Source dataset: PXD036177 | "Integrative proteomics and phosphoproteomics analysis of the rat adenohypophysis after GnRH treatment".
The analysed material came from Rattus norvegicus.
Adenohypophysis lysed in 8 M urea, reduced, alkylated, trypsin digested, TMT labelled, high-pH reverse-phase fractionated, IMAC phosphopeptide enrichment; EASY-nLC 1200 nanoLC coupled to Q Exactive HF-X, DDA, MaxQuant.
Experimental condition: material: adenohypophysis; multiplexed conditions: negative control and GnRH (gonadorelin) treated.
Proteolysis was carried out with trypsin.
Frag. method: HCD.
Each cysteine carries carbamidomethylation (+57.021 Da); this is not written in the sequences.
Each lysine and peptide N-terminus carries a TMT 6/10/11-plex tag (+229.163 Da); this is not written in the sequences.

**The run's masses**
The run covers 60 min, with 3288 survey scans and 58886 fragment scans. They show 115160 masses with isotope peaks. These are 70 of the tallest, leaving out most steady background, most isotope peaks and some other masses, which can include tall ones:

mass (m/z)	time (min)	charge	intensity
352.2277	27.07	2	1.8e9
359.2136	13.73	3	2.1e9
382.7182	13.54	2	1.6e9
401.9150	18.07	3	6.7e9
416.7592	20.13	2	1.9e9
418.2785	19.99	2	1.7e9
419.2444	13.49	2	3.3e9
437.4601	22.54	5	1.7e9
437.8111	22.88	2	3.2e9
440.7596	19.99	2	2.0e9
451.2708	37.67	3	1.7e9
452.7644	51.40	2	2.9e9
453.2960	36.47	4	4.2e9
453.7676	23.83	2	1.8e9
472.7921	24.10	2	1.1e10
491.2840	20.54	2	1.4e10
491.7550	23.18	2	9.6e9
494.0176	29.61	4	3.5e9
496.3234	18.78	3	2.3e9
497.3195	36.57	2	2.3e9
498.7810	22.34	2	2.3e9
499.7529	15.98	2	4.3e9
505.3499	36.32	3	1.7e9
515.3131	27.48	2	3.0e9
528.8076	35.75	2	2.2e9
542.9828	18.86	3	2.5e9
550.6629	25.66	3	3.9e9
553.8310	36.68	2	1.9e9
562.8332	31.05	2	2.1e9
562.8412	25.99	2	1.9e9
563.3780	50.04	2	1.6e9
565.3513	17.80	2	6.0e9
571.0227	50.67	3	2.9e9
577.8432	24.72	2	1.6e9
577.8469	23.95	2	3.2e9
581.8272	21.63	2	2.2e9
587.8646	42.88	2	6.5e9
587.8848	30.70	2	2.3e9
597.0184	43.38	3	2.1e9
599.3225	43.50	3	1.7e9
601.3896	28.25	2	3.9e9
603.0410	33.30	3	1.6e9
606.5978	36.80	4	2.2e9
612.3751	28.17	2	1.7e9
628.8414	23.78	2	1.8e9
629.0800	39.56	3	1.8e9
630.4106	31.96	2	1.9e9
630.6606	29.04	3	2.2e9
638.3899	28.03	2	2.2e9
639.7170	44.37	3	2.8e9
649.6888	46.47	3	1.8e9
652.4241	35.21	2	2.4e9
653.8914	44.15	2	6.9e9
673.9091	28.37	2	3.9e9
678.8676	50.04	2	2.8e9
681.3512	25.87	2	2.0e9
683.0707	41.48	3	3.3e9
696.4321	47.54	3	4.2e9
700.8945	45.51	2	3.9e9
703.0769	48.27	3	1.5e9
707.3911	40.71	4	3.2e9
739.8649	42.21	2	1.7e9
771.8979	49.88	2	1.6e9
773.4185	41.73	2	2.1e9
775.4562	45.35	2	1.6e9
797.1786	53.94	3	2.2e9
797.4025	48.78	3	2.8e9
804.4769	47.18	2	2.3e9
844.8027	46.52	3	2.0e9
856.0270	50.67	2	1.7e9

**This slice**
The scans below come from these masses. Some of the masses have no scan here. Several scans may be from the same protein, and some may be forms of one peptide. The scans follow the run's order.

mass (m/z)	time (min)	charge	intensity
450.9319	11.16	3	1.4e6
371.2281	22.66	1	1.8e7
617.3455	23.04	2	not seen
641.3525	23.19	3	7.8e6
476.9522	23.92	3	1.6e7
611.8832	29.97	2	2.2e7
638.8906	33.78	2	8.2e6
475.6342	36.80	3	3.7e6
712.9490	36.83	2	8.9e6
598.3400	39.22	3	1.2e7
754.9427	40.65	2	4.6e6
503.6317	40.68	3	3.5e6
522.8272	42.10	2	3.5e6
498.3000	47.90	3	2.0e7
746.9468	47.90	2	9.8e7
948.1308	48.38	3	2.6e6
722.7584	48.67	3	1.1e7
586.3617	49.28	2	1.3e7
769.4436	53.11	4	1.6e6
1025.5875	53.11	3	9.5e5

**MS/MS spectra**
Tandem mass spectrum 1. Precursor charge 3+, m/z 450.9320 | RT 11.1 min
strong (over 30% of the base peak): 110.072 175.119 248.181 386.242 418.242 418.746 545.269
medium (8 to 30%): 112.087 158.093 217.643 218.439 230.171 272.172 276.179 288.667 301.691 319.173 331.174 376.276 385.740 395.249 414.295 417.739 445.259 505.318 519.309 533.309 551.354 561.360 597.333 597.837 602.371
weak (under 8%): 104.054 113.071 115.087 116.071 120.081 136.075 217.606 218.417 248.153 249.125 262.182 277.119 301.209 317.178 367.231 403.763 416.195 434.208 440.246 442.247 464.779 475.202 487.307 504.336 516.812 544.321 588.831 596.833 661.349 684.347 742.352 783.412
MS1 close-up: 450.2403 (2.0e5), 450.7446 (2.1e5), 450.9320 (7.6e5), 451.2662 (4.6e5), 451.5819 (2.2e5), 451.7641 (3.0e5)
Peak annotations: 175.119 is y1, 319.173 is y3, 545.269 is y5, 301.209 is b1, 414.295 is b2, 551.354 is b3, 276.179 is b3++, 403.763 is b5++, 516.812 is b7++, 588.831 is b9++, 158.093 is y1-NH3, 684.347 is y6-NH3, 783.412 is y7-NH3, 395.249 is b5-NH3++, 445.259 is parent-NH3+++, 110.072 is immonium H, 112.087 is immonium R-NH3, 230.171 is tag ion
Top candidate: ALHVRPESGR (99%)
Source protein: Autophagy related 2B (Atg2b, F1MAF8)

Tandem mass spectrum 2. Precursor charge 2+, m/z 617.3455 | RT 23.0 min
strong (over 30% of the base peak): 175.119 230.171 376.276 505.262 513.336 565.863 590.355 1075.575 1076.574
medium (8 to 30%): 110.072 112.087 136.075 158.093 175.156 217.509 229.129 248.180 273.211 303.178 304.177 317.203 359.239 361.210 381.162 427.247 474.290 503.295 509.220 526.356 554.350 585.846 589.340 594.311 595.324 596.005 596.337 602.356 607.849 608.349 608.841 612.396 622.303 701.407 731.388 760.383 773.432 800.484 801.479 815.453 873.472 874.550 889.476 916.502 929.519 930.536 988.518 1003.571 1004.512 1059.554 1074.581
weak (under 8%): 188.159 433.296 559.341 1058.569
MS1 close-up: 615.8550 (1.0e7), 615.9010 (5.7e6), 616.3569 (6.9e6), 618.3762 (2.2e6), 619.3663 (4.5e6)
Peak annotations: 175.119 is y1, 503.295 is y5, 760.383 is y7, 873.472 is y8, 361.210 is b1, 474.290 is b2, 602.356 is b3, 731.388 is b4, 889.476 is b6, 988.518 is b7, 1059.554 is b8, 158.093 is y1-NH3, 229.129 is y2-NH3, 608.349 is parent-H2O++, 608.841 is parent-NH3++, 112.087 is immonium R-NH3, 230.171 is tag ion
Top candidate: MIQEGTVAR (99%)
Source protein: Multimerin 2 (Mmrn2, A0A8I6GHU7)

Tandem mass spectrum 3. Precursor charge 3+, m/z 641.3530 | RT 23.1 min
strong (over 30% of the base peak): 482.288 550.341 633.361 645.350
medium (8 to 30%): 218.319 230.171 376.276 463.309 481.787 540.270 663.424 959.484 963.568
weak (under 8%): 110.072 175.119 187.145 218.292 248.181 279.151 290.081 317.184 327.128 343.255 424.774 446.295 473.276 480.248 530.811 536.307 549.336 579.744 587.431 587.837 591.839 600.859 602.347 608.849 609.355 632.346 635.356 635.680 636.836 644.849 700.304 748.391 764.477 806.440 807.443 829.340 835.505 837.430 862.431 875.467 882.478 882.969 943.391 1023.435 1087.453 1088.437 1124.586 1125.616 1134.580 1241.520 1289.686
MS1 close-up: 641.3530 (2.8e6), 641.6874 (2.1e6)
Peak annotations: 376.276 is y1, 536.307 is y2, 633.361 is y3, 317.184 is y3++, 748.391 is y4, 862.431 is y5, 959.484 is y6, 480.248 is y6++, 587.431 is b1, 424.774 is b3++, 963.568 is b4, 482.288 is b4++, 530.811 is b5++, 587.837 is b6++, 1289.686 is b7, 645.350 is b7++, 636.836 is b7-NH3++, 635.680 is parent-NH3+++, 327.128 is int(NDP), 230.171 is tag ion
Top candidate: KFNDPNDPCK (99%)
Source protein: ATP-dependent RNA helicase SUPV3L1, mitochondrial (Supv3l1, Q5EBA1)

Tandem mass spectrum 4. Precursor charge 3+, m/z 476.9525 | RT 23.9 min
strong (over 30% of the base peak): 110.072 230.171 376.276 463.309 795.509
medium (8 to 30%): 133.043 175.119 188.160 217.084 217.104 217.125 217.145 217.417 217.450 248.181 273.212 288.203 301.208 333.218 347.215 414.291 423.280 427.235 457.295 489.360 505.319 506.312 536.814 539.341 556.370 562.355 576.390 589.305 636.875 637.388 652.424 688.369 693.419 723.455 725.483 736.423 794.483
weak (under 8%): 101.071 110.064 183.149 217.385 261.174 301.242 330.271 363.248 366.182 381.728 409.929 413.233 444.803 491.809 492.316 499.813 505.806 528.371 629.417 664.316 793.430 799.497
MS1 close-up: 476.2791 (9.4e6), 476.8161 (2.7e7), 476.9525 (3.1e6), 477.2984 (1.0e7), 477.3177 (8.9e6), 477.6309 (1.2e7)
Peak annotations: 376.276 is y1, 463.309 is y2, 576.390 is y3, 736.423 is y4, 457.295 is b2, 556.370 is b3, 693.419 is b4, 347.215 is b4++, 427.235 is b5++, 539.341 is b3-NH3, 301.242 is a1, 528.371 is a3, 101.071 is immonium Q, 110.072 is immonium H, 133.043 is immonium C(cam), 230.171 is tag ion
Top candidate: VQVHCLSK (99%)
Source protein: Sortilin-related receptor (Sorl1, P0DSP1)

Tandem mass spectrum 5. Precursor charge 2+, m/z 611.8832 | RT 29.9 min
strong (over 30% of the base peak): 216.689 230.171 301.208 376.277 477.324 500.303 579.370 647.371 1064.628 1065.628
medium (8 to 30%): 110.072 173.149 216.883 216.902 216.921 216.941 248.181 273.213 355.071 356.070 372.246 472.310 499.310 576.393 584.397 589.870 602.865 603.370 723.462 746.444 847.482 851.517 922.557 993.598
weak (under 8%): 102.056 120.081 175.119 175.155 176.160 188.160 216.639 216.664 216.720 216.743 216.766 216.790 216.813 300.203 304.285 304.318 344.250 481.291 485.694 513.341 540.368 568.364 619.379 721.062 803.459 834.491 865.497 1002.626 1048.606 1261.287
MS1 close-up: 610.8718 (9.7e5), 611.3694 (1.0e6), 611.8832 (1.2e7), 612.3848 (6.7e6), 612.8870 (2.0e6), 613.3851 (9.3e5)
Peak annotations: 376.277 is y1, 477.324 is y2, 576.393 is y3, 723.462 is y4, 851.517 is y5, 922.557 is y6, 301.208 is b1, 372.246 is b2, 500.303 is b3, 647.371 is b4, 746.444 is b5, 847.482 is b6, 834.491 is y5-NH3, 273.213 is a1, 344.250 is a2, 472.310 is a3, 619.379 is a4, 603.370 is parent-NH3++, 120.081 is immonium F, 230.171 is tag ion
Top candidate: AAQFVTK (99%)
Source protein: Sortilin-related receptor (Sorl1, P0DSP1)

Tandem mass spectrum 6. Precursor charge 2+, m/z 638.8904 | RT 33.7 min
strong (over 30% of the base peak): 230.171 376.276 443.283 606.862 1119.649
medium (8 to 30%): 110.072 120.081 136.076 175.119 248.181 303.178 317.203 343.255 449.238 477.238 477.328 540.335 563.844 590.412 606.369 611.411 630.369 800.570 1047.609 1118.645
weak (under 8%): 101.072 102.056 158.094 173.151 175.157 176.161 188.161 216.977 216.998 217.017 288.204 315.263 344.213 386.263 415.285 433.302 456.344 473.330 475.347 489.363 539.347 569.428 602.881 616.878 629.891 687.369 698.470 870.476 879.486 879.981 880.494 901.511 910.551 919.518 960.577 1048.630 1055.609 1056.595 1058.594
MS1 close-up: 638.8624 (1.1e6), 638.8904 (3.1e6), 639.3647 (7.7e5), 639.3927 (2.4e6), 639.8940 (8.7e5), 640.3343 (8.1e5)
Peak annotations: 376.276 is y1, 477.328 is y2, 590.412 is y3, 960.577 is y6, 317.203 is b1, 477.238 is b2, 687.369 is b4, 901.511 is b6, 449.238 is a2, 629.891 is parent-H2O++, 630.369 is parent-NH3++, 230.171 is tag ion
Top candidate: SCPLLTK (95%)
Source protein: Monoacylglycerol lipase ABHD2 (Abhd2, A0A0G2K337)

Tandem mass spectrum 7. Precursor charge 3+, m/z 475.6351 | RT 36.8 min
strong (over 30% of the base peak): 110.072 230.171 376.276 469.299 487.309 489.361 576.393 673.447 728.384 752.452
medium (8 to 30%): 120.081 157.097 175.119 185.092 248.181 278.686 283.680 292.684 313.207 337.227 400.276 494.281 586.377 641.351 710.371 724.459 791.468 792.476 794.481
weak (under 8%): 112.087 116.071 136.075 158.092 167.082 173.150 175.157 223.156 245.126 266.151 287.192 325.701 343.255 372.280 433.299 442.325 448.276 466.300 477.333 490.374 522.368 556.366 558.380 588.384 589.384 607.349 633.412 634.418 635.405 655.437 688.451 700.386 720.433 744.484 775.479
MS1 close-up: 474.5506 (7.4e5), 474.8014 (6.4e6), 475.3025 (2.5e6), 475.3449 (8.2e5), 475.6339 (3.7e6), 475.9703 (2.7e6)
Peak annotations: 376.276 is y1, 489.361 is y2, 576.393 is y3, 673.447 is y4, 337.227 is y4++, 744.484 is y5, 287.192 is b1, 400.276 is b2, 487.309 is b3, 752.452 is b6, 558.380 is y3-H2O, 655.437 is y4-H2O, 469.299 is b3-H2O, 372.280 is a2, 724.459 is a6, 157.097 is int(SP-CO), 167.082 is int(SP-H2O), 185.092 is int(SP), 266.151 is int(PPA), 230.171 is tag ion
Top candidate: GISPPAPSLK (99%)
Source protein: Sortilin-related receptor (Sorl1, P0DSP1)

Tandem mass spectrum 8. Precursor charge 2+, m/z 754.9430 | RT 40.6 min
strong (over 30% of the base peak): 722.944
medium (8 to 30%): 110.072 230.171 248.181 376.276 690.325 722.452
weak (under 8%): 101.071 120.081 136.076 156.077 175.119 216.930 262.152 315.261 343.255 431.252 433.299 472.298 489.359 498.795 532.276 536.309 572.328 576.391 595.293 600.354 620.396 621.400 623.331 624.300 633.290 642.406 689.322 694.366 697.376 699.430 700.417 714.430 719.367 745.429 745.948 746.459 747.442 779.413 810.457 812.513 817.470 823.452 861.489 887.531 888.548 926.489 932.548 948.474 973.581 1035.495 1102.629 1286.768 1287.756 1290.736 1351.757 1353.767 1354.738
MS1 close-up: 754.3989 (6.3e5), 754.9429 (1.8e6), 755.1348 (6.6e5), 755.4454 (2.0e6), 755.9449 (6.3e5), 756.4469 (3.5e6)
Peak annotations: 376.276 is y1, 697.376 is y4, 810.457 is y5, 343.255 is b1, 472.298 is b2, 600.354 is b3, 699.430 is b4, 812.513 is b5, 746.459 is y5-CH4SO, 1102.629 is y8-CH4SO, 315.261 is a1, 722.944 is parent-CH4SO++, 745.948 is parent-H2O++, 101.071 is immonium Q, 230.171 is tag ion
Top candidate: LEQVLSSM(ox)K (90%)
Source protein: Isocitrate dehydrogenase [NAD] subunit beta, mitochondrial (Idh3B, Q68FX0)

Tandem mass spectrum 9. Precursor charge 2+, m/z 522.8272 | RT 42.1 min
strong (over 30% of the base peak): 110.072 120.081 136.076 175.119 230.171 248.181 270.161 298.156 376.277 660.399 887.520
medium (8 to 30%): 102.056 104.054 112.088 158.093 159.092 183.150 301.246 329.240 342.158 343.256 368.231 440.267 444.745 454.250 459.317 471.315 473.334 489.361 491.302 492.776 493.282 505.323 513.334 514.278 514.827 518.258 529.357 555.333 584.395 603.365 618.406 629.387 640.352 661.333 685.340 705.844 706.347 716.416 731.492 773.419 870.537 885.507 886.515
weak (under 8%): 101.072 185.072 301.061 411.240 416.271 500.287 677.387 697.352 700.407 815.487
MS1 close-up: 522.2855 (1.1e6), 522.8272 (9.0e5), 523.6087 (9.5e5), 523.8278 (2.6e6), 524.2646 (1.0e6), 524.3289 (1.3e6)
Peak annotations: 175.119 is y1, 629.387 is y5, 716.416 is y6, 329.240 is b1, 416.271 is b2, 529.357 is b3, 660.399 is b4, 870.537 is b6, 158.093 is y1-NH3, 368.231 is y3-NH3, 301.246 is a1, 104.054 is immonium M, 112.088 is immonium R-NH3, 230.171 is tag ion
Top candidate: VSLMPLR (95%)
Source protein: Autophagy related 2B (Atg2b, F1MAF8)

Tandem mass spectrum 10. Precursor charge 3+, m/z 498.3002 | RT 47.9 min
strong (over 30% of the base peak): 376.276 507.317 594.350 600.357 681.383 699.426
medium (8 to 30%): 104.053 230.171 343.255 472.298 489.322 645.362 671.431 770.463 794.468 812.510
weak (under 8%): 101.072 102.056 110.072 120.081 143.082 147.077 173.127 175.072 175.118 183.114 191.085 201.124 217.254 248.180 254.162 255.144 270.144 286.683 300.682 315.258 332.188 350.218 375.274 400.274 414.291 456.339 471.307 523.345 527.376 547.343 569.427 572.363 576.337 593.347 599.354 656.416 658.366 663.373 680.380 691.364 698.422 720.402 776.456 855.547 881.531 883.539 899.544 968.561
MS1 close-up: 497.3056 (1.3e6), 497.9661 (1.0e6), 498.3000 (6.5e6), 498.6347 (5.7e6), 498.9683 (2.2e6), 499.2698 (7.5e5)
Against scan 8, the neutral mass is about 15.99 Da lighter. Shared peaks include scan 8's b1, b2, b3, b4, b5 and y1. Shifted by that mass: that scan's y4 to 681.383, y5 to 794.468.
Peak annotations: 376.276 is y1, 507.317 is y2, 254.162 is y2++, 594.350 is y3, 681.383 is y4, 794.468 is y5, 343.255 is b1, 472.298 is b2, 600.357 is b3, 699.426 is b4, 812.510 is b5, 899.544 is b6, 576.337 is y3-H2O, 663.373 is y4-H2O, 332.188 is y4-H2O++, 776.456 is y5-H2O, 881.531 is b6-H2O, 968.561 is b7-H2O, 315.258 is a1, 572.363 is a3, 671.431 is a4, 147.077 is int(SS-CO), 173.127 is int(LS-CO), 175.072 is int(SS), 183.114 is int(LS-H2O), 201.124 is int(LS), 101.072 is immonium Q, 102.056 is immonium E, 104.053 is immonium M, 230.171 is tag ion
Top candidate: LEQVLSSMK (99%)
Source protein: Isocitrate dehydrogenase [NAD] subunit beta, mitochondrial (Idh3B, Q68FX0)

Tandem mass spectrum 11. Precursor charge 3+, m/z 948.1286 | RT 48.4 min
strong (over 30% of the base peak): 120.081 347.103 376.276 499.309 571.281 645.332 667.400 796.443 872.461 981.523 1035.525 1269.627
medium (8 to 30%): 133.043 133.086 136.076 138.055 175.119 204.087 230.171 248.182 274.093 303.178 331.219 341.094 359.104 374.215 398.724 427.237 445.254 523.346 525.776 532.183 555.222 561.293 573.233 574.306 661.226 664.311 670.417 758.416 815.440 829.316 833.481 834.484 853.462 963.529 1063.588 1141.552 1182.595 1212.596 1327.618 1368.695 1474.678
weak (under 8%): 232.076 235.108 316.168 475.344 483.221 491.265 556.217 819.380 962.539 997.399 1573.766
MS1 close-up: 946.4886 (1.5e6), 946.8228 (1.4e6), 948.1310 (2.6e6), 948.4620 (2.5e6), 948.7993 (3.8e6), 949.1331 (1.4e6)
Peak annotations: 175.119 is y1, 303.178 is y2, 374.215 is y3, 445.254 is y4, 645.332 is y6, 758.416 is y7, 815.440 is y8, 872.461 is y9, 1035.525 is y10, 1182.595 is y11, 1269.627 is y12, 1368.695 is y13, 331.219 is b1, 499.309 is b3, 667.400 is b5, 796.443 is b6, 853.462 is b7, 981.523 is b8, 1141.552 is b9, 1212.596 is b10, 1327.618 is b11, 1474.678 is b12, 1573.766 is b13, 232.076 is int(CA), 235.108 is int(SF), 347.103 is int(CAD), 483.221 is int(PAEGQ), 120.081 is immonium F, 133.043 is immonium C(cam), 136.076 is immonium Y, 230.171 is tag ion
Top candidate: TPAPAEGQCADFVSFYGGLAEAAQR (99%)
Source protein: Malonyl-CoA decarboxylase, mitochondrial (Mlycd, Q920F5)

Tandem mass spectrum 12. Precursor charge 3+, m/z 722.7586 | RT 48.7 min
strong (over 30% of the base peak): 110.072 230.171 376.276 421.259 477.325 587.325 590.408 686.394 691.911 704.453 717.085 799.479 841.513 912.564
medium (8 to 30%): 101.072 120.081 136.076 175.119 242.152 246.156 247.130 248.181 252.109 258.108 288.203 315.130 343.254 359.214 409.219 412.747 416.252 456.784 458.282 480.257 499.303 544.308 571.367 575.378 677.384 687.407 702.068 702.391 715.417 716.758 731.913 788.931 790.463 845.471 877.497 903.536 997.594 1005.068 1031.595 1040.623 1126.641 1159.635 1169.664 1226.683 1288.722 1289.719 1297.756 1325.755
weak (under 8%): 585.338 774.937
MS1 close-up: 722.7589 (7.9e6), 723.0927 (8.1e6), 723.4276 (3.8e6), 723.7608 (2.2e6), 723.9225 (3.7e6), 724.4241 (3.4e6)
Peak annotations: 376.276 is y1, 477.325 is y2, 590.408 is y3, 704.453 is y4, 841.513 is y5, 421.259 is y5++, 997.594 is y7, 499.303 is y7++, 1126.641 is y8, 359.214 is b1, 587.325 is b3, 686.394 is b4, 799.479 is b5, 912.564 is b6, 1040.623 is b7, 1169.664 is b8, 1226.683 is b9, 1325.755 is b10, 731.913 is b11++, 788.931 is b12++, 845.471 is b13++, 412.747 is y5-NH3++, 1297.756 is a10, 716.758 is parent-H2O+++, 717.085 is parent-NH3+++, 242.152 is int(IQ), 252.109 is int(HN), 258.108 is int(QE), 315.130 is int(QEG), 101.072 is immonium Q, 110.072 is immonium H, 230.171 is tag ion
Top candidate: ELDVIIQEGVHNITK (99%)
Source protein: ATP-dependent RNA helicase SUPV3L1, mitochondrial (Supv3l1, Q5EBA1)

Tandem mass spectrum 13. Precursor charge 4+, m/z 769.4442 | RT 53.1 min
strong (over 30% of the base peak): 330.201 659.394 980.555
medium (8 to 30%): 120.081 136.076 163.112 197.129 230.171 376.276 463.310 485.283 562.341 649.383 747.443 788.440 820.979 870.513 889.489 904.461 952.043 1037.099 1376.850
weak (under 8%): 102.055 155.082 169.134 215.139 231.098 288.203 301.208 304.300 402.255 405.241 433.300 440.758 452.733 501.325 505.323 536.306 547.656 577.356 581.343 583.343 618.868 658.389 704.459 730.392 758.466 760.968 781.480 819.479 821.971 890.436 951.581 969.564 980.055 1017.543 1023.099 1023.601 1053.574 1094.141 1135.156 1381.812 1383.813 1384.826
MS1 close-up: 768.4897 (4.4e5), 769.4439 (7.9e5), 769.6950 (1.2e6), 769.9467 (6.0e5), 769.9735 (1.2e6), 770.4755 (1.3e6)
Peak annotations: 376.276 is y1, 505.323 is y2, 562.341 is y3, 659.394 is y4, 330.201 is y4++, 788.440 is y5, 889.489 is y6, 577.356 is b3, 649.383 is b7++, 747.443 is b9++, 820.979 is b10++, 870.513 is b11++, 952.043 is b12++, 980.555 is b13++, 1037.099 is b14++, 1135.156 is b16-H2O++, 155.082 is int(PG), 169.134 is int(PV-CO), 197.129 is int(PV), 215.139 is int(LT), 231.098 is int(TE), 102.055 is immonium E, 120.081 is immonium F, 136.076 is immonium Y, 230.171 is tag ion
Top candidate: TFVFSEKPVFVYGLLTEPGEK (99%)
Source protein: Sortilin-related receptor (Sorl1, P0DSP1)

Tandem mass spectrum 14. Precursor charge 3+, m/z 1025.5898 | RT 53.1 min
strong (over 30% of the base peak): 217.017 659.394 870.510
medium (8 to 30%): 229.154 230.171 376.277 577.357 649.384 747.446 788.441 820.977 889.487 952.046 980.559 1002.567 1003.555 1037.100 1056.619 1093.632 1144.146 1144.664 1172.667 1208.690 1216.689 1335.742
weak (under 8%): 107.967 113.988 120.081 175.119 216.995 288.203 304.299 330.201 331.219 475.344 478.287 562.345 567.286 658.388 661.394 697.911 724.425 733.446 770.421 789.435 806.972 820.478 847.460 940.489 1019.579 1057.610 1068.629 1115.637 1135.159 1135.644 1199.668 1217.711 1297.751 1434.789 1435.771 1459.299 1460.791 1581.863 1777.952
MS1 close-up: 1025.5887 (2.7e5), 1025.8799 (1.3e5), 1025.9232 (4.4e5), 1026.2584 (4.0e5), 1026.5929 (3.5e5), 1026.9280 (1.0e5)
Same neutral mass as scan 13, at another charge and at about the same time. Shared peaks include that scan's b13++, b14++, y1, y3, y4, y4++, y5 and y6.
Peak annotations: 376.277 is y1, 562.345 is y3, 659.394 is y4, 330.201 is y4++, 788.441 is y5, 889.487 is y6, 1002.567 is y7, 1115.637 is y8, 1172.667 is y9, 1335.742 is y10, 1434.789 is y11, 1581.863 is y12, 331.219 is b1, 478.287 is b2, 577.357 is b3, 724.425 is b4, 940.489 is b6, 1297.751 is b7, 649.384 is b7++, 697.911 is b8++, 747.446 is b9++, 820.977 is b10++, 870.510 is b11++, 952.046 is b12++, 980.559 is b13++, 1037.100 is b14++, 1093.632 is b15++, 1144.146 is b16++, 1208.690 is b17++, 770.421 is y5-H2O, 1135.159 is b16-H2O++, 1135.644 is b16-NH3++, 1199.668 is b17-H2O++, 1019.579 is parent-H2O+++, 120.081 is immonium F, 230.171 is tag ion
Top candidate: TFVFSEKPVFVYGLLTEPGEK (99%)
Source protein: Sortilin-related receptor (Sorl1, P0DSP1)

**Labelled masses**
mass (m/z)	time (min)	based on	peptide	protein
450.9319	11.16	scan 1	ALHVRPESGR	Atg2b
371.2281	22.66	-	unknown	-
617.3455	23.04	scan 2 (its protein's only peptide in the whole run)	MIQEGTVAR	Mmrn2 (rests on one peptide)
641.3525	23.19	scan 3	KFNDPNDPCK	Supv3l1
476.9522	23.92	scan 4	VQVHCLSK	Sorl1
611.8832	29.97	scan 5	AAQFVTK	Sorl1
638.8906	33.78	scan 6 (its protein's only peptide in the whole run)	SCPLLTK	Abhd2 (rests on one peptide)
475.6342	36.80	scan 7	GISPPAPSLK	Sorl1
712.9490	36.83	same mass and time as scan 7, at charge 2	GISPPAPSLK	Sorl1
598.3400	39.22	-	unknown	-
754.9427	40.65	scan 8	LEQVLSSM(ox)K	Idh3B
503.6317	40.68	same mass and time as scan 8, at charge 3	LEQVLSSM(ox)K	Idh3B
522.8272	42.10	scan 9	VSLMPLR	Atg2b
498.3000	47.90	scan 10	LEQVLSSMK	Idh3B
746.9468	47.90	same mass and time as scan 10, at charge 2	LEQVLSSMK	Idh3B
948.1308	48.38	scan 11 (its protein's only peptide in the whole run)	TPAPAEGQCADFVSFYGGLAEAAQR	Mlycd (rests on one peptide)
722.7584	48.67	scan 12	ELDVIIQEGVHNITK	Supv3l1
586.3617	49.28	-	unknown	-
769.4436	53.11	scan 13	TFVFSEKPVFVYGLLTEPGEK	Sorl1
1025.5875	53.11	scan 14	TFVFSEKPVFVYGLLTEPGEK	Sorl1

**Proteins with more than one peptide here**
- Scans 1 and 9: 2 peptides of Autophagy related 2B (Atg2b, F1MAF8). These scans cover residues 1683-1692 and 1701-1707 of its 2076 residues.
- Scans 3 and 12: 2 peptides of ATP-dependent RNA helicase SUPV3L1, mitochondrial (Supv3l1, Q5EBA1). These scans cover residues 410-419 and 661-675 of its 776 residues.
- Scans 4, 5, 7, 13 and 14: 4 peptides of Sortilin-related receptor (Sorl1, P0DSP1). These scans cover residues 337-343, 573-593, 1627-1634 and 1841-1850 of its 2215 residues.